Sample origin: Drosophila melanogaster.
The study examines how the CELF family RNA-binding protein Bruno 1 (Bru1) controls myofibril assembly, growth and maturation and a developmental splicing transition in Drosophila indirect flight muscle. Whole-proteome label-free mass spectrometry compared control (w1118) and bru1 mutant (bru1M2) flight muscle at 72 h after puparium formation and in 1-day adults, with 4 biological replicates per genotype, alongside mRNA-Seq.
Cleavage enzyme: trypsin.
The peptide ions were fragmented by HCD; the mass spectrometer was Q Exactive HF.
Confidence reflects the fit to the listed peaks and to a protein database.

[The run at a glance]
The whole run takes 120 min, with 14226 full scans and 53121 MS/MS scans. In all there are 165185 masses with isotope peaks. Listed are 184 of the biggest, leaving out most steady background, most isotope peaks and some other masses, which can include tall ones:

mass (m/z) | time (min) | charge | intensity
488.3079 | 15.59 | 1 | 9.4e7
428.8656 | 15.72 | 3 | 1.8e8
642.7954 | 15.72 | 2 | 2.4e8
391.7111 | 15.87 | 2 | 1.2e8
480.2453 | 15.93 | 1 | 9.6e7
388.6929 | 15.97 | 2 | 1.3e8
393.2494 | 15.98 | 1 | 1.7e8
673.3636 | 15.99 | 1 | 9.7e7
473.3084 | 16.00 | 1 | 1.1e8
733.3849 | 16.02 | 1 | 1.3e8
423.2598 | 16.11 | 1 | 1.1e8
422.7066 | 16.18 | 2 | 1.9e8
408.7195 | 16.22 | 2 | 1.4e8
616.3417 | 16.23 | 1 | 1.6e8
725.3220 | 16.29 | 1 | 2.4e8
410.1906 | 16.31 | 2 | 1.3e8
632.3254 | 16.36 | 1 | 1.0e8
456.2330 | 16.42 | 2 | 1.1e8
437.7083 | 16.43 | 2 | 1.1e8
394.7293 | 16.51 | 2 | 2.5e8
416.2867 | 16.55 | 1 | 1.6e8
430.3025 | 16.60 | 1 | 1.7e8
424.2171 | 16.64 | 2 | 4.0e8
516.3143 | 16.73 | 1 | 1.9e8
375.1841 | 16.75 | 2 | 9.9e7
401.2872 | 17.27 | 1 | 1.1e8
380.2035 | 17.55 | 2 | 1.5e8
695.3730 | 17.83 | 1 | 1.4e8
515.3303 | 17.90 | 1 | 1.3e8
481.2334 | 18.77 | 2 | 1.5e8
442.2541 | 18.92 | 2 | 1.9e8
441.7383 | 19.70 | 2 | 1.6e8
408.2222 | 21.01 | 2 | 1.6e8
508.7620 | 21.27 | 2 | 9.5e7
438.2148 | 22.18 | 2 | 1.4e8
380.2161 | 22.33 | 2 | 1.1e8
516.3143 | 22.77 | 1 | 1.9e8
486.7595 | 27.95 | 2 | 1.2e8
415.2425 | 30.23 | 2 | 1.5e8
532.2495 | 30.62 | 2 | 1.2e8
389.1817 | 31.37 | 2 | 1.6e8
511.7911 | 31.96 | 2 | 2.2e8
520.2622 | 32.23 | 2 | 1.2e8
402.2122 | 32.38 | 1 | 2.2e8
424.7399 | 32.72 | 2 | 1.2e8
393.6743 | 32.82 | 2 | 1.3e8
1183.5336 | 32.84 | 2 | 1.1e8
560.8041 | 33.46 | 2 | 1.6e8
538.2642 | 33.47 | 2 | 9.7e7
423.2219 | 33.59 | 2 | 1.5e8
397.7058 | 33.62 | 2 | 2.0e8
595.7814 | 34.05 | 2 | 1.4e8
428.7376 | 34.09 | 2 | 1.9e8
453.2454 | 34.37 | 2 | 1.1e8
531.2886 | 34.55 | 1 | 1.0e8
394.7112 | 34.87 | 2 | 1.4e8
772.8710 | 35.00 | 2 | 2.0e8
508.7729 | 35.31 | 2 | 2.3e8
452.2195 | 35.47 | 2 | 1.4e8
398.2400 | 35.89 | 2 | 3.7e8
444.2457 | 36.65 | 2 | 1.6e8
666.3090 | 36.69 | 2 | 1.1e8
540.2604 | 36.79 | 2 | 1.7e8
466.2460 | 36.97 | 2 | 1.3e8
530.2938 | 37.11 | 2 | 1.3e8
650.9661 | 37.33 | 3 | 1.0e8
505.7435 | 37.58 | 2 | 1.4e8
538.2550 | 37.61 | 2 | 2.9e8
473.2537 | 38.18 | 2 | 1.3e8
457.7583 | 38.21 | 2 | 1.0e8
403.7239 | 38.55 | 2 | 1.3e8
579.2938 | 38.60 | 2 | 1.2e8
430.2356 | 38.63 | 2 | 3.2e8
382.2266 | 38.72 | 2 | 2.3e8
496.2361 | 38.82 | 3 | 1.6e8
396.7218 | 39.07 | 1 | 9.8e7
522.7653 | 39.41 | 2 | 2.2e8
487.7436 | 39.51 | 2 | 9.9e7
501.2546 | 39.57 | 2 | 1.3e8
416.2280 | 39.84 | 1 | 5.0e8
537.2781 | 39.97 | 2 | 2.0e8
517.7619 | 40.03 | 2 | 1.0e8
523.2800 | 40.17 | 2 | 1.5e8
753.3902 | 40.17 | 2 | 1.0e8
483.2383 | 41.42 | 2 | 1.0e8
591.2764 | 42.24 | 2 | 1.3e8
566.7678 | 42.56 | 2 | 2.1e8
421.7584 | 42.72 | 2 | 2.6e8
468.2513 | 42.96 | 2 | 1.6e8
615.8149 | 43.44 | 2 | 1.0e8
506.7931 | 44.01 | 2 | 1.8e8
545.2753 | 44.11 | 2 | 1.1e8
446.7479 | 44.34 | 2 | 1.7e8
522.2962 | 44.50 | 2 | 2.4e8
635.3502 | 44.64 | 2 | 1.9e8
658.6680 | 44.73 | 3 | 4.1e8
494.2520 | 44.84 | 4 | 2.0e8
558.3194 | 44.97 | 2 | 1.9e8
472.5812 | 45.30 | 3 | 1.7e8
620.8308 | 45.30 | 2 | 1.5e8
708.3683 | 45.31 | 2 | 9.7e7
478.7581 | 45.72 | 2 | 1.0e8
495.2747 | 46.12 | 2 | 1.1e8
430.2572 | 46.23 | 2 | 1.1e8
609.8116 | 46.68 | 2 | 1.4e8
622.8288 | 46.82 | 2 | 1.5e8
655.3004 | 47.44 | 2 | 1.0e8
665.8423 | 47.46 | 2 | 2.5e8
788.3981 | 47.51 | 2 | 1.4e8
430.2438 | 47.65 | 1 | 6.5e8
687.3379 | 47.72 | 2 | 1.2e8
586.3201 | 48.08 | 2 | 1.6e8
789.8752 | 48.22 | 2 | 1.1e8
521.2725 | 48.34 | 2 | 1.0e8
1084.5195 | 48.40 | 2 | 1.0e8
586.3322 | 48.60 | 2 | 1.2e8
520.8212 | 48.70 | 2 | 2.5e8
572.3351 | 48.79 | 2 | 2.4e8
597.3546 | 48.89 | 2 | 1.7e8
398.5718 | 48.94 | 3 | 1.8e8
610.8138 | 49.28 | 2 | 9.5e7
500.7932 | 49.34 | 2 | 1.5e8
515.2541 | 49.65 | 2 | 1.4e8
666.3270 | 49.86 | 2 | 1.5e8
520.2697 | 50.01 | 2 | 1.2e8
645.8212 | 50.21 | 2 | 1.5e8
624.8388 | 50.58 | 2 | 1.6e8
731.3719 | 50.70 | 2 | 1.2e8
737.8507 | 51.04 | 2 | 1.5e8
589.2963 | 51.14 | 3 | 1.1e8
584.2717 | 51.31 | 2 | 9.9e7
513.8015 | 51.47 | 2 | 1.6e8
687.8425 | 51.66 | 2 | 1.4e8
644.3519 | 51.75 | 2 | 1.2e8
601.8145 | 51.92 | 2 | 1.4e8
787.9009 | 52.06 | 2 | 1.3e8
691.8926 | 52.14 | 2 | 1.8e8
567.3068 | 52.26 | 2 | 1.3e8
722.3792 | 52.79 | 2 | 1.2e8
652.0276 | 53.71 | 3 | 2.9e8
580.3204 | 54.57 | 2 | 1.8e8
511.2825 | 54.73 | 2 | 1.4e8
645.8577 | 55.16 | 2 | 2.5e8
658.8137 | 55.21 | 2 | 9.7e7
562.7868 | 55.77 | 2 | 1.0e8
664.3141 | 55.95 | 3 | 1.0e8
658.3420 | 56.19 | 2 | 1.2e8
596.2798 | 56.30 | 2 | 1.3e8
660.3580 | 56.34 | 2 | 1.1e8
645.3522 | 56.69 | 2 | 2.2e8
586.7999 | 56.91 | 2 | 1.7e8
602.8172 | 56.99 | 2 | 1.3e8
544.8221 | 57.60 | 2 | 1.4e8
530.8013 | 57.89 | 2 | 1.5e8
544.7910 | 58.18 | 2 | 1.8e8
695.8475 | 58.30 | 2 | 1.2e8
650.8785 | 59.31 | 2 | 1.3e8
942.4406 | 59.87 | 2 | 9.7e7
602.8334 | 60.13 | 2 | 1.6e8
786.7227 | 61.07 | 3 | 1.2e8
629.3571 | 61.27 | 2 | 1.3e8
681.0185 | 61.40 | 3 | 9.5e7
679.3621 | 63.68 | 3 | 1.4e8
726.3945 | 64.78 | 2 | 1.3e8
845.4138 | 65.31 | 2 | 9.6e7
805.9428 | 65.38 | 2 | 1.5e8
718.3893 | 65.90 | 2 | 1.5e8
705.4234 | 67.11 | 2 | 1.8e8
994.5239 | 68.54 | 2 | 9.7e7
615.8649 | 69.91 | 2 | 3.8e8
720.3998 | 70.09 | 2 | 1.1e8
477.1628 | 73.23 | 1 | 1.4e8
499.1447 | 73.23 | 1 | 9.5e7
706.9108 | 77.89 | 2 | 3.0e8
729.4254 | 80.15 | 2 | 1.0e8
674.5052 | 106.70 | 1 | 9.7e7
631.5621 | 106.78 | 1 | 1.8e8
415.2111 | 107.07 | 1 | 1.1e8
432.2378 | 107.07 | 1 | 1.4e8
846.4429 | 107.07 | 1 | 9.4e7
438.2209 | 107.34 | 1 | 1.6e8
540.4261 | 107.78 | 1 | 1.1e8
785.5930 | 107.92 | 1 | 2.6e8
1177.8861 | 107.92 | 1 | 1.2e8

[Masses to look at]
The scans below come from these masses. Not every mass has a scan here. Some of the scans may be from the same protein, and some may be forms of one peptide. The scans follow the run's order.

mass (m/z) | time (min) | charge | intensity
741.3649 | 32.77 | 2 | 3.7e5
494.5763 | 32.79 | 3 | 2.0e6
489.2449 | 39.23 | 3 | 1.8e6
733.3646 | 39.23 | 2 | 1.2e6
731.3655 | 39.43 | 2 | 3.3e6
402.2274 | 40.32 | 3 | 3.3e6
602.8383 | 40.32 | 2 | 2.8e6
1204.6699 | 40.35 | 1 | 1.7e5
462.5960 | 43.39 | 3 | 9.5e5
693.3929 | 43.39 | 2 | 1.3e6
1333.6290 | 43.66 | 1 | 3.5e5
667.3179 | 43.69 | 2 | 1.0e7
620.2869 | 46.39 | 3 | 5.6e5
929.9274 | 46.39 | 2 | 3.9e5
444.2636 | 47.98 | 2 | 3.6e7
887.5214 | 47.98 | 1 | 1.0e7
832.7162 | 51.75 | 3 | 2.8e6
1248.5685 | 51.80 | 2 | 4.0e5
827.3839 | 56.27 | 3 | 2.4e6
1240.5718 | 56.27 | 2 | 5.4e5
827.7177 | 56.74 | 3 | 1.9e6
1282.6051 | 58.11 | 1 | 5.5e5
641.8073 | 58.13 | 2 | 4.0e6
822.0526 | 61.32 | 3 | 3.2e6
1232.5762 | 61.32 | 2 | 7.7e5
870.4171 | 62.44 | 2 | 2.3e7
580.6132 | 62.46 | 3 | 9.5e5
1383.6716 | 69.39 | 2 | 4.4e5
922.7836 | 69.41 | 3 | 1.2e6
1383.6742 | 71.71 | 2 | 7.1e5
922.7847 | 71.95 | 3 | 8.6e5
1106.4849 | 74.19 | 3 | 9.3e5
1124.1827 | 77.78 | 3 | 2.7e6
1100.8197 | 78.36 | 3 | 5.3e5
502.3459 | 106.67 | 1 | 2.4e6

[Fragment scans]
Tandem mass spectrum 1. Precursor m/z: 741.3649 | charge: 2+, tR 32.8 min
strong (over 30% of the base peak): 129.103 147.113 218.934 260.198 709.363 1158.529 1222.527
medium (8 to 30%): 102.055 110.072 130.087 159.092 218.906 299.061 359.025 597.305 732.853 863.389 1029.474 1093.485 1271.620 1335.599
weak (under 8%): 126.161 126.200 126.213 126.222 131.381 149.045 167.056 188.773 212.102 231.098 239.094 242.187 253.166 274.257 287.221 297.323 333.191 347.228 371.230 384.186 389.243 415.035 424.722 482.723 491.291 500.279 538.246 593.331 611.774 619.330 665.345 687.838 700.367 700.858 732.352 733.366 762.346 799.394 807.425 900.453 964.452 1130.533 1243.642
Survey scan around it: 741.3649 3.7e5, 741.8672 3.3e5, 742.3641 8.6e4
Suggested sequence: IRTEM(ox)SETEEIK - 99%
Interpreted peaks: p-CH4SO++ (709.363), y1 (147.113), b10 (1222.527), y1-H2O (129.103), b10-CH4SO (1158.529), y2 (260.198), y1-NH3 (130.087), b9 (1093.485), b11 (1335.599), b7 (863.389), Imm-E (102.055), p-NH3++ (732.853), b11-CH4SO (1271.620), y5 (619.330), p-H2O++ (732.352), y3-H2O (371.230), b2-NH3 (253.166), b10++ (611.774), b8 (964.452), b8++ (482.723), y3 (389.243), b7-CH4SO (799.394), b4 (500.279), b9-H2O++ (538.246), y2-H2O (242.187)

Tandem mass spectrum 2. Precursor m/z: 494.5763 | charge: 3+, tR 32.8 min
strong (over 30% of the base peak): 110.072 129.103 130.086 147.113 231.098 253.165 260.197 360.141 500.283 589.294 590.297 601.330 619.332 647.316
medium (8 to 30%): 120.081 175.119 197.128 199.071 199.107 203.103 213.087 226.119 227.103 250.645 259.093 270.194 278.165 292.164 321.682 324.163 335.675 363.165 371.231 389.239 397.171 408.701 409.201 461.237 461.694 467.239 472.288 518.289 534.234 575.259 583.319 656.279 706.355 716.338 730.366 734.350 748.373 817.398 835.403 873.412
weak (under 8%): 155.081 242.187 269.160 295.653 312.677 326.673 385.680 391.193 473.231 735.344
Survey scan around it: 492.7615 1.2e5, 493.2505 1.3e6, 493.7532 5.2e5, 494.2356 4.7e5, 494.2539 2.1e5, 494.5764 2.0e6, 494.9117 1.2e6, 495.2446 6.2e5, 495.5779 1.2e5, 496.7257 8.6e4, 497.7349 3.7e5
Same neutral mass as scan 1, in a different charge state and at about the same time. The peaks in common include that scan's b4, y1, y2, y3 and y5.
Suggested sequence: IRTEM(ox)SETEEIK - 99%
Interpreted peaks: y5 (619.332), b4 (500.283), y2 (260.197), y1-H2O (129.103), y1 (147.113), internal ETE (360.141), y1-NH3 (130.086), internal TE (231.098), b5 (647.316), b2-NH3 (253.165), y3-H2O (371.231), y7 (835.403), b6 (734.350), b5++ (324.163), y6-H2O (730.366), y3 (389.239), b2 (270.194), y6 (748.373), y7-H2O++ (409.201), a4 (472.288), b6-H2O (716.338), b5-CH4SO (583.319), y7-H2O (817.398), internal RTEM(ox) (534.234), internal EE (259.093), internal TE-H2O (213.087), b4++ (250.645), internal TE-CO (203.103), a6 (706.355), y2-H2O (242.187)

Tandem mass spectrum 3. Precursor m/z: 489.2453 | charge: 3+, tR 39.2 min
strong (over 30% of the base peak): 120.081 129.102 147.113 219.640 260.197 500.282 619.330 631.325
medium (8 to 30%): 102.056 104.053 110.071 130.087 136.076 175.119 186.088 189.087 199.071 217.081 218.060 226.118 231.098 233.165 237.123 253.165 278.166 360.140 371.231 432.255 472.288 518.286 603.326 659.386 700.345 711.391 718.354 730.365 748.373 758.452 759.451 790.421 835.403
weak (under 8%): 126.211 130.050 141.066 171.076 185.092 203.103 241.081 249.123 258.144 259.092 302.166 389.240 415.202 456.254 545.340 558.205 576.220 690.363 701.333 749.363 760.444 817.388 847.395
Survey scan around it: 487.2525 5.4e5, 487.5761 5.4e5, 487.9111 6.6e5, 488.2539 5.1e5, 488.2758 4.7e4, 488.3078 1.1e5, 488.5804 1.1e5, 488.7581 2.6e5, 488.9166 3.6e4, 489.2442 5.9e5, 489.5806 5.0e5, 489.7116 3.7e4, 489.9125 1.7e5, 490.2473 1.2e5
Relative to scan 2, the neutral mass is about 15.99 Da lighter. Recurring here: that scan's b4, y1, y2, y3, y5, y6 and y7. Moved by the same mass: scan 2's b5 to 631.325, b6 to 718.354.
Suggested sequence: IRTEMSETEEIK - 99%
Interpreted peaks: b4 (500.282), y5 (619.330), b5 (631.325), y1 (147.113), y2 (260.197), y1-H2O (129.102), Imm-M (104.053), Imm-E (102.056), y7 (835.403), internal ETE (360.140), y1-NH3 (130.087), y4 (518.286), b6-H2O (700.345), b6 (718.354), y6 (748.373), internal TE (231.098), y3-H2O (371.231), a4 (472.288), internal SE-CO (189.087), internal SE (217.081), a5 (603.326), y6-H2O (730.365), b2-NH3 (253.165), internal SE-H2O (199.071), internal TE-CO (203.103), b7 (847.395), internal EE (259.092), y7-H2O (817.388), y3 (389.240), b6-NH3 (701.333), a6 (690.363), internal EE-H2O (241.081), b7-H2O++ (415.202)

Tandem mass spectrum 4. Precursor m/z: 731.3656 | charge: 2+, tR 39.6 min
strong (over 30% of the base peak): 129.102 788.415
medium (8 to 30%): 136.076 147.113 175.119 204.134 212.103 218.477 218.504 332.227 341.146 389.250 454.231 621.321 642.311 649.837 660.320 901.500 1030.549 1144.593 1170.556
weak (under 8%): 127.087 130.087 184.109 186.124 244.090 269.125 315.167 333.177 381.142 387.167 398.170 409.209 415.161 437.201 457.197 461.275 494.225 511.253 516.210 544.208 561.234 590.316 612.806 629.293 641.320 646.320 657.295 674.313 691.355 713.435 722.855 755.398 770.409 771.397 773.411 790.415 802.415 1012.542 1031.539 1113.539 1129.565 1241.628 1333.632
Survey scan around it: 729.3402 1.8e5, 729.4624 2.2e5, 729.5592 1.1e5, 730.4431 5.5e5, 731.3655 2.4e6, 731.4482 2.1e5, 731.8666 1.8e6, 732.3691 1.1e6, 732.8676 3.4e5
Suggested sequence: no confident match

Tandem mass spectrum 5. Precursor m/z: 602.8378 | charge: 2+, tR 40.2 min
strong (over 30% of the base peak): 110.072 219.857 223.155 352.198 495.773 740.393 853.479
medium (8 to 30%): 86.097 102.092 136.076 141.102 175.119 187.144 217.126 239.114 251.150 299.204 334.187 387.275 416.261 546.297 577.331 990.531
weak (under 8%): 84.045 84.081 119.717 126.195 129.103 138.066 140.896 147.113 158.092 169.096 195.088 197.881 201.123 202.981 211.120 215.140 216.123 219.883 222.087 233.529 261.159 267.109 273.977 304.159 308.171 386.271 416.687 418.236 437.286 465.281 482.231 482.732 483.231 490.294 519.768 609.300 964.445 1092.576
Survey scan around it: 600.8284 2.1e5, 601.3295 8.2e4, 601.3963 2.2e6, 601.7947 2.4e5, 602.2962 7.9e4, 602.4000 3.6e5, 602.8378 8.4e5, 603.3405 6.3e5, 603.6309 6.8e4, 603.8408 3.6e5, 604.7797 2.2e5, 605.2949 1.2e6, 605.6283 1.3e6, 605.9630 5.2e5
Suggested sequence: ITHIYSTTLR - 99%
Interpreted peaks: y6 (740.393), y7 (853.479), Imm-H (110.072), b3 (352.198), y8++ (495.773), internal HI-CO (223.155), Imm-L/I (86.097), internal TH (239.114), y1 (175.119), internal HI (251.150), y5 (577.331), y8 (990.531), b3-H2O (334.187), Imm-Y (136.076), y9++ (546.297), a2 (187.144), b2 (215.140), a4 (437.286), y4 (490.294), y1-NH3 (158.092), b4 (465.281), internal TH-CO (211.120), y7-H2O++ (418.236)

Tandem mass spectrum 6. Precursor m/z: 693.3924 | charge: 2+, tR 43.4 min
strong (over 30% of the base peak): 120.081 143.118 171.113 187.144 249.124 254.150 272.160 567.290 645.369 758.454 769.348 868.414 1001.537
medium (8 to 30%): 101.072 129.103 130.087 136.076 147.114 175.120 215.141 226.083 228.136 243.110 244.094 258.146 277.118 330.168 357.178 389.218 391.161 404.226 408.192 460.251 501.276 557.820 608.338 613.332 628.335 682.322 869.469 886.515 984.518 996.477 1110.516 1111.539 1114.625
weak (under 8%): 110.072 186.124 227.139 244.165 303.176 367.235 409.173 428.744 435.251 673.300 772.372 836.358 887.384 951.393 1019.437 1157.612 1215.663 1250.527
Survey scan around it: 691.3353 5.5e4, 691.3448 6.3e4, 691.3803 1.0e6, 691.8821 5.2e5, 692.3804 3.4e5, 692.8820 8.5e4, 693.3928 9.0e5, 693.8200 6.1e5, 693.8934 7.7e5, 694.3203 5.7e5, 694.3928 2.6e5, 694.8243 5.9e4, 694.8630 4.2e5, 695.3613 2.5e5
Suggested sequence: GLTLDQIK(cam)ANQK - 90%
Interpreted peaks: y8 (1001.537), b3 (272.160), a2 (143.118), y5 (645.369), b2 (171.113), b3-H2O (254.150), y6 (758.454), internal LT-CO (187.144), y4 (460.251), internal NQ (243.110), y1-H2O (129.103), y7 (886.515), y1 (147.114), y10++ (608.338), y3 (389.218), internal LDQ (357.178), internal LT (215.141), b6 (628.335), internal TLD (330.168), internal DQ (244.094), y2-NH3 (258.146), y8++ (501.276), y9++ (557.820), y1-NH3 (130.087), y9 (1114.625), y8-NH3 (984.518), Imm-Q (101.072), b4-H2O (367.235), a3 (244.165), y10 (1215.663), y7-NH3++ (435.251)

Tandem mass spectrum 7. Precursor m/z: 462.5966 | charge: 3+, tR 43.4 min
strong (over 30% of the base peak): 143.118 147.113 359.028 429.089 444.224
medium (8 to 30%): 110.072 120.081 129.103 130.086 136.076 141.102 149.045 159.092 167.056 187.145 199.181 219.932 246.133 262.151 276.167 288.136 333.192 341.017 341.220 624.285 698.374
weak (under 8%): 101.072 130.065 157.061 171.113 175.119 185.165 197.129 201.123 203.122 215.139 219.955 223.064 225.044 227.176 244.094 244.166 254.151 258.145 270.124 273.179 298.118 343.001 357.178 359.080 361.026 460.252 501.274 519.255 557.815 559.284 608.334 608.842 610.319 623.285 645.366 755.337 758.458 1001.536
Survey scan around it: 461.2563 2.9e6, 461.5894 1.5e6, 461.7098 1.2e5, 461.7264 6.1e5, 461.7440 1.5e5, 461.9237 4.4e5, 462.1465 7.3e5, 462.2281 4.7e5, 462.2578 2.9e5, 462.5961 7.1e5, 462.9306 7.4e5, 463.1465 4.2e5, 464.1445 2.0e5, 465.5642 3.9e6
Same neutral mass as scan 6, at another charge and at about the same time. The peaks in common include that scan's y1, y4, y5, y6, y8, y8++, y9++ and y10++.
Suggested sequence: GLTLDQIK(cam)ANQK - 90%
Interpreted peaks: a2 (143.118), y1 (147.113), y1-H2O (129.103), y1-NH3 (130.086), b2 (171.113), y8++ (501.274), y4 (460.252), y8 (1001.536), y5 (645.366), a3 (244.166), y9++ (557.815), Imm-Q (101.072), internal LDQ (357.178), y2-NH3 (258.145), b6-H2O (610.319), y10++ (608.334), y6 (758.458), b3-H2O (254.151)

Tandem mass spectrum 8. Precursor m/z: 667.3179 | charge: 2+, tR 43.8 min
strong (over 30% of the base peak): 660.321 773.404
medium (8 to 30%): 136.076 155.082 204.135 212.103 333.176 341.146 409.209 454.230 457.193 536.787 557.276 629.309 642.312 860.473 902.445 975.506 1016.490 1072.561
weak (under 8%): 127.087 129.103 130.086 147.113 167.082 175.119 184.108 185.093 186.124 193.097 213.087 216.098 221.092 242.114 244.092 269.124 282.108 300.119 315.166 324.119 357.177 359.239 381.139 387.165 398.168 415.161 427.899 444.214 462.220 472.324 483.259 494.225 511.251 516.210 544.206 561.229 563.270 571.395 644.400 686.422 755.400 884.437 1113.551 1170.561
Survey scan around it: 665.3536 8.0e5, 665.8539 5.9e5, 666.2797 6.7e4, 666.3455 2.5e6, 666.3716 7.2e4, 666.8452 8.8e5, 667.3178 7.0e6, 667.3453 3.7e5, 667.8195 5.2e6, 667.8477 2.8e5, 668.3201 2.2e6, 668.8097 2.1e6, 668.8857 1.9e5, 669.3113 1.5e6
Suggested sequence: YGPNELPTEEGK - 99%
Interpreted peaks: y6 (660.321), y7 (773.404), Imm-Y (136.076), internal PN (212.103), y10++ (557.276), internal PNE (341.146), y2 (204.135), y9 (1016.490), y8 (902.445), internal GP (155.082), y6-H2O (642.312), y3 (333.176), internal PNEL (454.230), internal PTEE (457.193), b5-NH3 (544.206), y1-H2O (129.103), y3-H2O (315.166), internal GPNE (398.168), y5 (563.270), y1 (147.113), internal NE-CO (216.098), b4-NH3 (415.161), y8-H2O (884.437), y11 (1170.561), y4 (462.220), internal PN-CO (184.108), internal GP-CO (127.087), internal GPN (269.124), internal NE (244.092), a2 (193.097), b5 (561.229), internal NEL (357.177), y10 (1113.551), y7-H2O (755.400), y2-H2O (186.124), y4-H2O (444.214), y1-NH3 (130.086), b2 (221.092)

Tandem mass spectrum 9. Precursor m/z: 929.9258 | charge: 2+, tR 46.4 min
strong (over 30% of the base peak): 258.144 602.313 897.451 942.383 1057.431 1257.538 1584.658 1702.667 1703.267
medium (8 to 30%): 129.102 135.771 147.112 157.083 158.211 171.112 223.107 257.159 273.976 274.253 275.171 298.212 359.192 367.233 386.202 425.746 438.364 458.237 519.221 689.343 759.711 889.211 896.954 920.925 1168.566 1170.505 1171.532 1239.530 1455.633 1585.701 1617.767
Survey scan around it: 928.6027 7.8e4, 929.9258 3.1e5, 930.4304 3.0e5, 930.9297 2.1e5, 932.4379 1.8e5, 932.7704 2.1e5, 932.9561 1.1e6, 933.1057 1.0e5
Suggested sequence: SYSGREFDDLSPTEQK - 90%
Interpreted peaks: b11 (1257.538), y5 (602.313), b9 (1057.431), b14 (1584.658), y2-NH3 (258.144), b8 (942.383), y2 (275.171), y1-H2O (129.102), b10 (1170.505), p-H2O++ (920.925), y3-H2O (386.202), y6 (689.343), b11-H2O (1239.530), b13 (1455.633), y1 (147.112), y2-H2O (257.159), a2 (223.107)

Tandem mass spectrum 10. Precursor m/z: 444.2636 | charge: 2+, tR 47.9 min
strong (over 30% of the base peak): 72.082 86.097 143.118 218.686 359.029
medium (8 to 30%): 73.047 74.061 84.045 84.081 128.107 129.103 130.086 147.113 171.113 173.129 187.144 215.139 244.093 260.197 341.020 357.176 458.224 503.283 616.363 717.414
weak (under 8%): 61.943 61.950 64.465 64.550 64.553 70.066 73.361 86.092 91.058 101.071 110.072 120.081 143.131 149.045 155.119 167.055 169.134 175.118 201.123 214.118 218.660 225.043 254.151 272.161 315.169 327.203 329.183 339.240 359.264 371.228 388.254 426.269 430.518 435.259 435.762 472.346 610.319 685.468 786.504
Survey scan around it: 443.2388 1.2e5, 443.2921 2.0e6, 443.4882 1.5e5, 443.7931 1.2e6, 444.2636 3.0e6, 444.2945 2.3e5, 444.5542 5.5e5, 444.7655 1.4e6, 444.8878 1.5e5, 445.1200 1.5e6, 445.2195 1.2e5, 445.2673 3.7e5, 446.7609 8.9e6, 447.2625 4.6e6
Relative to scan 7, this peptide measures about 498.26 Da lighter. Recurring here: that scan's b2 and y1. Moved by the same mass: scan 7's y6 to 260.197 (y2 here), y8 to 503.283 (y4 here).
Suggested sequence: GLTLDQIK - 99%
Interpreted peaks: a2 (143.118), Imm-L/I (86.097), y4 (503.283), y1 (147.113), internal LT-CO (187.144), Imm-T (74.061), b2 (171.113), y2 (260.197), y6 (717.414), y1-H2O (129.103), Imm-Q-NH3 (84.045), y1-NH3 (130.086), internal LDQ (357.176), Imm-K-NH3 (84.081), internal LT (215.139), internal DQ (244.093), y5 (616.363), internal TLDQ (458.224), Imm-Q (101.071), y3-NH3 (371.228), b3 (272.161), b3-H2O (254.151), y3 (388.254), p-H2O++ iso1 (435.762), p-H2O++ (435.259), b6-H2O (610.319)

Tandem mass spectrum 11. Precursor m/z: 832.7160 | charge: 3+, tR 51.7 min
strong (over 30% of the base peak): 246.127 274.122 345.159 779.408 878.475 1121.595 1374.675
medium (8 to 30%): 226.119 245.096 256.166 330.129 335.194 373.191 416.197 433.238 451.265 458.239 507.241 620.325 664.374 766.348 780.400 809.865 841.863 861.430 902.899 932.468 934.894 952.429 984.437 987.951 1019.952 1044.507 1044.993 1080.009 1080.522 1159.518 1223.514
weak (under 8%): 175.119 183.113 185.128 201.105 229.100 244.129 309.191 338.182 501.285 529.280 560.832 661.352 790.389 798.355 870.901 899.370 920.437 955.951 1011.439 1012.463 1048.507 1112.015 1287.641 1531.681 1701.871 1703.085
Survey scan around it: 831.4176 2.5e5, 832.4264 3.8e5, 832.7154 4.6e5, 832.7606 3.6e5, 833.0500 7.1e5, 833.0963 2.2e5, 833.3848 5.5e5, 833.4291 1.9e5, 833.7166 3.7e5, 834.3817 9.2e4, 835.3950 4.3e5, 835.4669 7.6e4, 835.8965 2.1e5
Suggested sequence: C(cam)LALAVADSPM(ox)KPDEM(ox)DLGDSTK - 99%
Interpreted peaks: b3 (345.159), a2 (246.127), b2 (274.122), y11 (1223.514), y11-CH4SO (1159.518), y19-CH4SO++ (987.951), internal PM(ox)K (373.191), y6 (620.325), y3 (335.194), y18-CH4SO++ (952.429), y19++ (1019.952), y17-CH4SO++ (902.899), y15++ (841.863), y5 (507.241), y21-CH4SO++ (1080.009), y15-CH4SO++ (809.865), y18++ (984.437), y14-CH4SO++ (766.348), internal ALA (256.166), internal PM(ox) (245.096), y17++ (934.894), b4 (458.239), b5 (529.280), y9 (1011.439), internal LA (185.128), y21++ (1112.015), y16++ (899.370), y14++ (798.355), a5 (501.285)

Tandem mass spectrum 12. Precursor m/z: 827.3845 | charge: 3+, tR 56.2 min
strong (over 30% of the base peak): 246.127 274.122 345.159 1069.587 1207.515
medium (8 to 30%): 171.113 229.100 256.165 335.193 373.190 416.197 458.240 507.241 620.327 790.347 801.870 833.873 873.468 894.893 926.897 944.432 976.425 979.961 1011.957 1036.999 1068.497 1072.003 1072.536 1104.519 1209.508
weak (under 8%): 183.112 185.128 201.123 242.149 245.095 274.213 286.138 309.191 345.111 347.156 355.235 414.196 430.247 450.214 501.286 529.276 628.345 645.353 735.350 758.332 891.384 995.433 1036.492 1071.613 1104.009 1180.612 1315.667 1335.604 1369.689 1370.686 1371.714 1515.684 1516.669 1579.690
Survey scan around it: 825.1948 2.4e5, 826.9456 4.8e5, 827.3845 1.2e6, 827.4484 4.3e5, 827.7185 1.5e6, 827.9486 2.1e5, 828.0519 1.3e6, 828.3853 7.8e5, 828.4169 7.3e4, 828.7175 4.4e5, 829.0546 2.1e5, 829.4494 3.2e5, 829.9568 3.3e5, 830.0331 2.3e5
Compared with scan 11, the neutral mass is about 15.99 Da lighter. Recurring here: scan 11's b2, b3, b4, b5, y3, y5 and y6. Moved by the same mass, divided by the ion's charge: scan 11's y9 to 995.433, y11 to 1207.515, y14++ to 790.347, y15++ to 833.873, y16++ to 891.384.
Suggested sequence: C(cam)LALAVADSPM(ox)KPDEMDLGDSTK - 99%
Interpreted peaks: b3 (345.159), a2 (246.127), y11 (1207.515), b2 (274.122), y6 (620.327), y3 (335.193), y18-CH4SO++ (944.432), y5 (507.241), y21++ iso1 (1104.519), y19++ (1011.957), internal PM(ox)K (373.190), y15++ (833.873), y14++ (790.347), y18++ (976.425), b4 (458.240), y17++ (926.897), y15-CH4SO++ (801.870), y20-CH4SO++ iso1 (1036.999), internal ALA (256.165), y20++ (1068.497), y21++ (1104.009), b13 (1370.686), internal LA (185.128), b5 (529.276), y9 (995.433), y16++ (891.384), y20-CH4SO++ (1036.492), internal PM(ox) (245.095), y7 (735.350), internal VAD (286.138), y14 (1579.690), a4 (430.247), internal ALAV (355.235), b6 (628.345), y12 (1335.604), y4 (450.214), internal AVA (242.149), a5 (501.286)
Further peaks fit a co-eluting peptide: VAIGDQPVDIEQQIK (2+, m/z 826.95): b2 (171.113), y5 (645.353), y7 (873.468), y9 (1069.587), y12 (1369.689)

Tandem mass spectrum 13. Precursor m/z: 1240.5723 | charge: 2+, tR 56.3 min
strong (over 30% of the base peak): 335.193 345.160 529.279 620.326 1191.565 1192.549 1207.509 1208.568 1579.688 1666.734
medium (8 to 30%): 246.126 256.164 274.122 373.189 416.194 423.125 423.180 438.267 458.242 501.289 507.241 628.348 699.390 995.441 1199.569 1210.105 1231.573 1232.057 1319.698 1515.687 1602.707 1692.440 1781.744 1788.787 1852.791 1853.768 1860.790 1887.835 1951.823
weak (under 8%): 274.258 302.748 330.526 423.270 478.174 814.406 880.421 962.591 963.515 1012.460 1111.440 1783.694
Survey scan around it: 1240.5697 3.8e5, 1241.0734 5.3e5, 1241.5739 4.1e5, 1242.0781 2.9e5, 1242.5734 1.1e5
Same neutral mass as scan 12, at another charge and at about the same time. Shared peaks include that scan's b5, b6, y3, y5, y6, y9, y11 and y14.
Suggested sequence: C(cam)LALAVADSPM(ox)KPDEMDLGDSTK - 99%
Interpreted peaks: b3 (345.160), p-CH4SO++ (1208.568), y11 (1207.509), y6 (620.326), y3 (335.193), y15 (1666.734), b5 (529.279), y14 (1579.688), b6 (628.348), b4 (458.242), y9 (995.441), y17-CH4SO (1788.787), y17 (1852.791), y5 (507.241), b2 (274.122), p-H2O++ (1231.573), a2 (246.126), y16 (1781.744), p-NH3++ (1232.057), a5 (501.289), internal ALA (256.164), internal PM(ox)K (373.189), b7 (699.390), b17 (1860.790), b8 (814.406)

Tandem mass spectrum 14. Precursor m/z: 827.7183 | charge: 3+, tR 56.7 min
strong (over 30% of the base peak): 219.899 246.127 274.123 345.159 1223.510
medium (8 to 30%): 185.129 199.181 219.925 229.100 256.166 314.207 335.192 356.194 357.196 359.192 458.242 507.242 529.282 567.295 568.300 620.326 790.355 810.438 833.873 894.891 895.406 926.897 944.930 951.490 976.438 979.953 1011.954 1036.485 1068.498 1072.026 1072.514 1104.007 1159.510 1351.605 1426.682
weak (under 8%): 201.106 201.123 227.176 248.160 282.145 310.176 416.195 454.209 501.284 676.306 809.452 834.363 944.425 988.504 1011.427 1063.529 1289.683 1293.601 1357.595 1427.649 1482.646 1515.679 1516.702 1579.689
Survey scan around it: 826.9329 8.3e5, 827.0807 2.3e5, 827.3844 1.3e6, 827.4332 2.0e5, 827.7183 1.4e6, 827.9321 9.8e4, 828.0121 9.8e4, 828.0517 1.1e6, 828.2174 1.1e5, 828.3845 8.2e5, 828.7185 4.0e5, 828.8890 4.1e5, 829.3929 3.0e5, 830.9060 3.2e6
Suggested sequence: C(cam)LALAVADSPMKPDEM(ox)DLGDSTK via the M+1 peak - 99%
Interpreted peaks: a2 (246.127), b3 (345.159), b2 (274.123), y11 (1223.510), y11-CH4SO (1159.510), internal PMK (357.196), y6 (620.326), y19++ (1011.954), y19-CH4SO++ (979.953), y3 (335.192), y15++ (833.873), internal PM (229.100), y18++ (976.438), y5 (507.242), y21++ (1104.007), internal ALA (256.166), internal LA (185.129), y12 (1351.605), b5 (529.282), y17++ (926.897), y14++ (790.355), y20++ (1068.498), b4 (458.242), a5 (501.284), internal PM-CO (201.106), y14 (1579.689), y2 (248.160), y9 (1011.427), y12++ (676.306), y13 (1482.646)

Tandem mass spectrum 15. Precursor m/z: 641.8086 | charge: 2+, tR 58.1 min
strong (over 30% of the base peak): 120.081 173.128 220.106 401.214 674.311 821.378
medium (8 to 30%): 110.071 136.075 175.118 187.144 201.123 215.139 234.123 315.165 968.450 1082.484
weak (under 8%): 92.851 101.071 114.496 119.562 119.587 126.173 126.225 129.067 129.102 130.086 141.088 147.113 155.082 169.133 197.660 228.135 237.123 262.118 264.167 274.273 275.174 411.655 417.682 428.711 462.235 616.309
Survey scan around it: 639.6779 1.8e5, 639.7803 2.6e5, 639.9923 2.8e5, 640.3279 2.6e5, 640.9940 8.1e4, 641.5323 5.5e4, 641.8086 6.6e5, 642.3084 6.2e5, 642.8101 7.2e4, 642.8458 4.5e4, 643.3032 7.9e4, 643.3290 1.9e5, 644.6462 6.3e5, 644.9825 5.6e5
Suggested sequence: SLNFFGTDPER - 99%
Interpreted peaks: y3 (401.214), a2 (173.128), y7 (821.378), y6 (674.311), Imm-F (120.081), internal NF-CO (234.123), b2 (201.123), b3 (315.165), y8 (968.450), y1 (175.118), y9 (1082.484), internal NF (262.118), b4 (462.235), internal LN (228.135)

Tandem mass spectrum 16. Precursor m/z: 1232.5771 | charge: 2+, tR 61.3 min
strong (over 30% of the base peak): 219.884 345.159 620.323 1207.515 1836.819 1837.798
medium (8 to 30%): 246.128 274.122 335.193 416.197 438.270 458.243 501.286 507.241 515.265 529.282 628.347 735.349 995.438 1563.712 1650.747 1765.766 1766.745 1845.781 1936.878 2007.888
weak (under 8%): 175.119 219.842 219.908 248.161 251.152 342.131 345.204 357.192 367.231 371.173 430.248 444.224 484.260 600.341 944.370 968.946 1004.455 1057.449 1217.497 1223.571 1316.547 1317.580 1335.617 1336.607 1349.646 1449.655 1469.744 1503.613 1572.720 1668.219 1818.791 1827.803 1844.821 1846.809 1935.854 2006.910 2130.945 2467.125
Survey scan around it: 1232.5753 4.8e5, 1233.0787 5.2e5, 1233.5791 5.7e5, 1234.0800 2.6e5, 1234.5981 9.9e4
Against scan 13, the neutral mass is about 15.99 Da lighter. Recurring here: that scan's b4, b5, b6, y3, y5, y6, y9 and y11. Moved by the same mass: scan 13's b17 to 1844.821, y14 to 1563.712, y15 to 1650.747, y16 to 1765.766, y17 to 1836.819.
Suggested sequence: C(cam)LALAVADSPMKPDEMDLGDSTK - 99%
Interpreted peaks: b3 (345.159), y11 (1207.515), y6 (620.323), y17 (1836.819), b2 (274.122), b5 (529.282), y14 (1563.712), y15 (1650.747), a2 (246.128), y3 (335.193), y5 (507.241), b4 (458.243), y16 (1765.766), y9 (995.438), b6 (628.347), a5 (501.286), y7 (735.349), y19 (2006.910), y18 (1935.854), y2 (248.161), y12 (1335.617), a4 (430.248), b17-NH3 (1827.803), b17 (1844.821), y17-H2O (1818.791), p-H2O++ (1223.571), internal PDE (342.131)

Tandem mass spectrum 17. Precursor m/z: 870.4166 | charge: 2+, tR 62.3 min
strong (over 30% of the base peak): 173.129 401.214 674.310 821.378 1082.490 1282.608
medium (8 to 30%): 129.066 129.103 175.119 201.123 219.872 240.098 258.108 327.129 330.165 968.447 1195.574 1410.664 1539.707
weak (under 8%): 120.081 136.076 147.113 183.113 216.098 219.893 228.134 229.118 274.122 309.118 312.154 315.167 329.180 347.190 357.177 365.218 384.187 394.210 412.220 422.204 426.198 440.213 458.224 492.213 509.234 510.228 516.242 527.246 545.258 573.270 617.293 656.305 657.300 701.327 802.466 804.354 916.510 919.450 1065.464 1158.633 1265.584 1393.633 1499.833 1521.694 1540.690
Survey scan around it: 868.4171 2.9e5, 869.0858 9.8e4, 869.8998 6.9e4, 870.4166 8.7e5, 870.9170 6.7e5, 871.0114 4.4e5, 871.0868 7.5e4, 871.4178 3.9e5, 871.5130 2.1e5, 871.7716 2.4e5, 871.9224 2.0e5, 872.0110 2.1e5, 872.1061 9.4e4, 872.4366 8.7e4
Against scan 15, the neutral mass is about 457.22 Da heavier. The peaks in common include scan 15's y1, y3, y6, y7, y8 and y9. Moved by the same mass: scan 15's b4 to 919.450 (b8 here).
Suggested sequence: TVEQSLNFFGTDPER - 99%
Interpreted peaks: y3 (401.214), a2 (173.129), y9 (1082.490), y7 (821.378), y6 (674.310), y11 (1282.608), b2 (201.123), y8 (968.447), y10 (1195.574), internal EQ-H2O (240.098), y1 (175.119), y13 (1539.707), y12 (1410.664), internal EQ (258.108), b3 (330.165), y4 (516.242), y12-NH3 (1393.633), y5 (617.293), y9-NH3 (1065.464), y11-NH3 (1265.584), Imm-F (120.081), b5-H2O (527.246), y3-NH3 (384.187), b4-H2O (440.213), internal QS (216.098), y13-H2O (1521.694), b5 (545.258), b4 (458.224), internal VE (229.118), b8 (919.450), internal SLN (315.167), y7-NH3 (804.354), internal VEQ (357.177), b2-H2O (183.113), internal QSL (329.180), b3-H2O (312.154), y6-H2O (656.305), internal LN (228.134)

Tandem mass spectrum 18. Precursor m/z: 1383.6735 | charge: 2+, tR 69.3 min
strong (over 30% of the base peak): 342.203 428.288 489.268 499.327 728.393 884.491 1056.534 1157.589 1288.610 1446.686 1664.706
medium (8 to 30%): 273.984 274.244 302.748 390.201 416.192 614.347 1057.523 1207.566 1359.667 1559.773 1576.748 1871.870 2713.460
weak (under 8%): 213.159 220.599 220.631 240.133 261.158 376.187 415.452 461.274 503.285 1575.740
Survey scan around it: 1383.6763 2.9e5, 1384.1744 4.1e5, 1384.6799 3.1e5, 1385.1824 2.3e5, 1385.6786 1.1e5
Suggested sequence: IVEFLQSM(ox)NEISAMTGDGVNDAPALK - 99%
Interpreted peaks: y4 (428.288), y15 (1446.686), y12 (1157.589), y9 (884.491), y5 (499.327), b3 (342.203), y13 (1288.610), b4 (489.268), y11 (1056.534), y7 (728.393), y16 (1559.773), b10 (1207.566), y14 (1359.667), y6 (614.347), internal EFL (390.201), b2 (213.159), a4 (461.274), internal FL (261.158), internal VEF (376.187), internal APA (240.133)

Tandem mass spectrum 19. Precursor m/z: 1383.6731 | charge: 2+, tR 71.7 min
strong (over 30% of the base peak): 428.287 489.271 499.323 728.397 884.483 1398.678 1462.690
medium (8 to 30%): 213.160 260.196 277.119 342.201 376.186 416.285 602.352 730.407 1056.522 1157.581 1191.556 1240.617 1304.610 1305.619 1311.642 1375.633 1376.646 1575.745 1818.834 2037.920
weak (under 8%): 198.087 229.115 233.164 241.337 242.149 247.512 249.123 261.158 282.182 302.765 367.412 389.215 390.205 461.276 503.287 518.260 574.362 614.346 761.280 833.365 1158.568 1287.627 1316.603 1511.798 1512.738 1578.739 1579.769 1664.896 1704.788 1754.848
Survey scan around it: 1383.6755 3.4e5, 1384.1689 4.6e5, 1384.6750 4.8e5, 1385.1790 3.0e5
The same precursor as scan 18, but 2 min later. A modification may sit on another residue here, which would move the fragments between the two sites. Shared peaks include scan 18's b4, y4, y5, y6, y7, y9, y11 and y12.
Suggested sequence: IVEFLQSMNEISAM(ox)TGDGVNDAPALK - 99%
Interpreted peaks: y4 (428.287), y9 (884.483), y5 (499.323), y15 (1462.690), b4 (489.271), y7 (728.397), y15-CH4SO (1398.678), b3 (342.201), y12 (1157.581), y11 (1056.522), y14 iso1 (1376.646), y13 iso1 (1305.619), y16 (1575.745), y2 (260.196), internal VEF (376.186), b6 (730.407), internal EF (277.119), y13 (1304.610), y14 (1375.633), y18 (1818.834), y13-CH4SO (1240.617), b2 (213.160), b10 (1191.556), y14-CH4SO (1311.642), b5 (602.352), internal FLQ (389.215), a4 (461.276), internal PAL (282.182), y18-CH4SO (1754.848), y6 (614.346), internal LQ (242.149), y17 (1704.788), b11-NH3 (1287.627), internal EFLQ (518.260), internal FL (261.158), internal FL-CO (233.164), internal VE (229.115), internal EF-CO (249.123)

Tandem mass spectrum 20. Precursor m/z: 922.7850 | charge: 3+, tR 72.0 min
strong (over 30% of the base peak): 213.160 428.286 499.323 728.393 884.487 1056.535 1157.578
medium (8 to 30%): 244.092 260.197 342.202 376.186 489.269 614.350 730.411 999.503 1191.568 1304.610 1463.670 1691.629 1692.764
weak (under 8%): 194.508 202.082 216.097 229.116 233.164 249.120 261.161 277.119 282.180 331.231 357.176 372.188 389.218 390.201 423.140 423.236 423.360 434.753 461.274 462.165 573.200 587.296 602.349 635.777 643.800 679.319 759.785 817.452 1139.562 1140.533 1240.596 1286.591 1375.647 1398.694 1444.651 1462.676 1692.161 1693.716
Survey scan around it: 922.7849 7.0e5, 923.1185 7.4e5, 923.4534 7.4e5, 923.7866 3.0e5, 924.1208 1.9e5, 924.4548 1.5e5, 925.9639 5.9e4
Same neutral mass as scan 18, in a different charge state, but 3 min later. A modification may sit on another residue here, which would move the fragments between the two sites. Recurring here: that scan's b4, y4, y5, y6, y7, y9, y11 and y12.
Suggested sequence: IVEFLQSMNEISAM(ox)TGDGVNDAPALK - 99%
Interpreted peaks: y4 (428.286), y7 (728.393), y9 (884.487), b2 (213.160), y11 (1056.535), y12 (1157.578), y5 (499.323), b3 (342.202), b4 (489.269), b10 (1191.568), y13 (1304.610), y2 (260.197), b6 (730.411), y10 (999.503), internal VEF (376.186), internal NE (244.092), y6 (614.350), b5 (602.349), y15 (1462.676), a4 (461.274), internal VE (229.116), internal PAL (282.180), b7 (817.452), y13-H2O++ (643.800), internal EF (277.119), internal SMNE (462.165), internal FLQ (389.218), y14 (1375.647), y13-H2O (1286.591), internal NEI (357.176), internal EFL-H2O (372.188), y12-H2O (1139.562), internal EFL (390.201), internal FL-CO (233.164), y14-H2O++ (679.319), y3 (331.231), internal QS (216.097), internal FL (261.161)

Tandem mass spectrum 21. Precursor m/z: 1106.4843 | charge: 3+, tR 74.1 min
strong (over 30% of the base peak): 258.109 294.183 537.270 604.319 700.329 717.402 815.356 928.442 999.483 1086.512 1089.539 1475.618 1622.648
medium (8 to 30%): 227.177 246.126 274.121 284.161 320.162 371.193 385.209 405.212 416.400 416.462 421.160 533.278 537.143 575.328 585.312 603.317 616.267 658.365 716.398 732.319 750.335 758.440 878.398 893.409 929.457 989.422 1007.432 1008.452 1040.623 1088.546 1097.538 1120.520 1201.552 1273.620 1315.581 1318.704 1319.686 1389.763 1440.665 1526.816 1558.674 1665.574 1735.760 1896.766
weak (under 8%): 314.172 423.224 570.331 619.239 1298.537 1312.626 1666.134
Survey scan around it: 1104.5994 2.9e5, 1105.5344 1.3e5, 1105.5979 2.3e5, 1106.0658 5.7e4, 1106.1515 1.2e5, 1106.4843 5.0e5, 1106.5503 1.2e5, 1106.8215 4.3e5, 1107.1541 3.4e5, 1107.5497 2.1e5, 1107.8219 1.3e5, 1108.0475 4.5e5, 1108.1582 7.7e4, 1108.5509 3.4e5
Suggested sequence: AADYDTLQELSTIC(cam)IM(ox)C(cam)NDSAIDYNEFK via the M+1 peak - 99%
Interpreted peaks: y6 (815.356), y5 (700.329), y12 (1475.618), y2 (294.183), y7 (928.442), y9 (1086.512), y4 (537.270), b3 (258.109), y8 (999.483), y13 (1622.648), b9 (1007.432), y10 (1201.552), internal C(cam)IM(ox) (421.160), b10 (1120.520), y11 (1315.581), internal LQE (371.193), b7-H2O (732.319), b7 (750.335), internal IC(cam) (274.121), y3-H2O (405.212), y14 (1735.760), b8 (878.398), internal M(ox)C(cam)ND (537.143), b9-H2O (989.422), internal IC(cam)-CO (246.126), y11-NH3 (1298.537), b6-H2O (619.239), y3 (423.224)

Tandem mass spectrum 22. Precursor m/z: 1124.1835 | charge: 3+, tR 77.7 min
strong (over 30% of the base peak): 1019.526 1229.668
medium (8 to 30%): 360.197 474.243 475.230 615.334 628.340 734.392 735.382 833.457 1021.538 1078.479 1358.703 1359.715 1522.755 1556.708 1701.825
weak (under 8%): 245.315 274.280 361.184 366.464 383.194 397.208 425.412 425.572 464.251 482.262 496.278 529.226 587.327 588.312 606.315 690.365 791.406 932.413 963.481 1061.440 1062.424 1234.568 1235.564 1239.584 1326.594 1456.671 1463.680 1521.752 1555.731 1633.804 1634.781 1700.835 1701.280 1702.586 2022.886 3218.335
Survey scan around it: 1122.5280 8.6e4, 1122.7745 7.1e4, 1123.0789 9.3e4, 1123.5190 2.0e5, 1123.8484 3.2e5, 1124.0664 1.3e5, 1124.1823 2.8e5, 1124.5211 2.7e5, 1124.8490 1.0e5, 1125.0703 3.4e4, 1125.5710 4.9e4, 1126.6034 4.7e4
Suggested sequence: VEGNDSSFLEFEM(ox)TGSTYEPIGEVFLNGQR via the M+2 peak - 85%
Interpreted peaks: y11 (1229.668), y9 (1019.526), y12 iso1 (1359.715), y6 (734.392), y3 (360.197), y11++ (615.334), y12 (1358.703), y7 (833.457), y4 (474.243), b10 (1078.479), y13 iso1 (1522.755), y5 (587.327), y13 (1521.752), internal EPIG (397.208), b10-NH3 (1061.440), b9-NH3 (932.413), internal PIGEV (496.278)

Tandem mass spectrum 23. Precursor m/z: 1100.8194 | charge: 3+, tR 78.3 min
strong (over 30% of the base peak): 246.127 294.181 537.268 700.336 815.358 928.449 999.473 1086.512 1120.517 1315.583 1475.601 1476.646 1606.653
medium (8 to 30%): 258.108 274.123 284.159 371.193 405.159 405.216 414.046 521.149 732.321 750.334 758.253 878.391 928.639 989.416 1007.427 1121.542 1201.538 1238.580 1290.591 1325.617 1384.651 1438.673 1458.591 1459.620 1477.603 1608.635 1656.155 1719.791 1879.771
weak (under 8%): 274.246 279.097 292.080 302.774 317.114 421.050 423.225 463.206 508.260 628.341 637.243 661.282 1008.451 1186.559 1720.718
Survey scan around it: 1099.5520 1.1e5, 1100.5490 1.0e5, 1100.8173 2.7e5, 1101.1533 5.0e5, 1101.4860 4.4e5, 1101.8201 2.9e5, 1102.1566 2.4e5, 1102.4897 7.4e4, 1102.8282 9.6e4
Suggested sequence: AADYDTLQELSTIC(cam)IMC(cam)NDSAIDYNEFK - 99%
Interpreted peaks: y6 (815.358), y7 (928.449), y13 (1606.653), y5 (700.336), y9 (1086.512), y11 (1315.583), y4 (537.268), y12 (1475.601), y2 (294.181), b10 (1120.517), y8 (999.473), internal IC(cam)-CO (246.127), y10 (1201.538), b3 (258.108), b9 (1007.427), internal IC(cam) (274.123), b7 (750.334), y12-NH3 (1458.591), internal LQE (371.193), y15 (1879.771), y3-H2O (405.216), b12-H2O (1290.591), b8 (878.391), internal MC(cam)ND (521.149), b9-H2O (989.416), b7-H2O (732.321), y3 (423.225), b6 (637.243), internal DY (279.097), internal MC(cam) (292.080)

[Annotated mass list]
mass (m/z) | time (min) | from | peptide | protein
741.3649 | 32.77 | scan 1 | IRTEM(ox)SETEEIK | SERCA
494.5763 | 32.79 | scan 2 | IRTEM(ox)SETEEIK | SERCA
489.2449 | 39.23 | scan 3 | IRTEMSETEEIK | SERCA
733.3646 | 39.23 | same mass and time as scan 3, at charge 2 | IRTEMSETEEIK | SERCA
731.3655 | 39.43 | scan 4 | no label | -
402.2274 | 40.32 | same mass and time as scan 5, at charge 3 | ITHIYSTTLR | SERCA
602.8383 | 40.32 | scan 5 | ITHIYSTTLR | SERCA
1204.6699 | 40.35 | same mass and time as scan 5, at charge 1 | ITHIYSTTLR | SERCA
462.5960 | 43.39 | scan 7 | GLTLDQIK(cam)ANQK | SERCA
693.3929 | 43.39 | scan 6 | GLTLDQIK(cam)ANQK | SERCA
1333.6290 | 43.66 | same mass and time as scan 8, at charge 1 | YGPNELPTEEGK | SERCA
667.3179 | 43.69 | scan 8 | YGPNELPTEEGK | SERCA
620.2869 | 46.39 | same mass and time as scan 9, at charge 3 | SYSGREFDDLSPTEQK | SERCA
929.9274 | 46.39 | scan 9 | SYSGREFDDLSPTEQK | SERCA
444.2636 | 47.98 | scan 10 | GLTLDQIK | SERCA
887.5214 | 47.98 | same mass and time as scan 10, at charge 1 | GLTLDQIK | SERCA
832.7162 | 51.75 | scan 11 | C(cam)LALAVADSPM(ox)KPDEM(ox)DLGDSTK | SERCA
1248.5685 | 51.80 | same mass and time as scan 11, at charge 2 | C(cam)LALAVADSPM(ox)KPDEM(ox)DLGDSTK | SERCA
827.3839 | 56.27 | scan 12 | C(cam)LALAVADSPM(ox)KPDEMDLGDSTK | SERCA
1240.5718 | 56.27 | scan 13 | C(cam)LALAVADSPM(ox)KPDEMDLGDSTK | SERCA
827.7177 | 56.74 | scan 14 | C(cam)LALAVADSPMKPDEM(ox)DLGDSTK via the M+1 peak | SERCA
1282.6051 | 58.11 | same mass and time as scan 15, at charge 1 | SLNFFGTDPER | SERCA
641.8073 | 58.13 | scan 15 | SLNFFGTDPER | SERCA
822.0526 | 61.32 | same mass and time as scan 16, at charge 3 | C(cam)LALAVADSPMKPDEMDLGDSTK | SERCA
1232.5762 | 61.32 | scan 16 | C(cam)LALAVADSPMKPDEMDLGDSTK | SERCA
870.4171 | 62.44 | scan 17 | TVEQSLNFFGTDPER | SERCA
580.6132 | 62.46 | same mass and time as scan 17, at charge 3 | TVEQSLNFFGTDPER | SERCA
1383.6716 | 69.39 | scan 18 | IVEFLQSM(ox)NEISAMTGDGVNDAPALK | SERCA
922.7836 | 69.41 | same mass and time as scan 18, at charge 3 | IVEFLQSM(ox)NEISAMTGDGVNDAPALK | SERCA
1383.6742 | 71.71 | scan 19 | IVEFLQSMNEISAM(ox)TGDGVNDAPALK | SERCA
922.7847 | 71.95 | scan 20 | IVEFLQSMNEISAM(ox)TGDGVNDAPALK | SERCA
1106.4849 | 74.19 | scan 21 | AADYDTLQELSTIC(cam)IM(ox)C(cam)NDSAIDYNEFK via the M+1 peak | SERCA
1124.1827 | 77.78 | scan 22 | VEGNDSSFLEFEM(ox)TGSTYEPIGEVFLNGQR via the M+2 peak | SERCA
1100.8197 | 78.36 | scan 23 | AADYDTLQELSTIC(cam)IMC(cam)NDSAIDYNEFK | SERCA
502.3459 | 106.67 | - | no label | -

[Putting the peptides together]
- Scans 1, 2, 3, 5, 6, 7, 8, 9, 10, 11, 12, 13, 14, 15, 16, 17, 18, 19, 20, 21, 22 and 23: 12 peptides of Calcium-transporting ATPase sarcoplasmic/endoplasmic reticulum type (SERCA, P22700). These scans cover residues 8-34, 36-47, 165-174, 235-246, 372-401, 404-431, 561-583, 652-667 and 687-712 of its 1020 residues.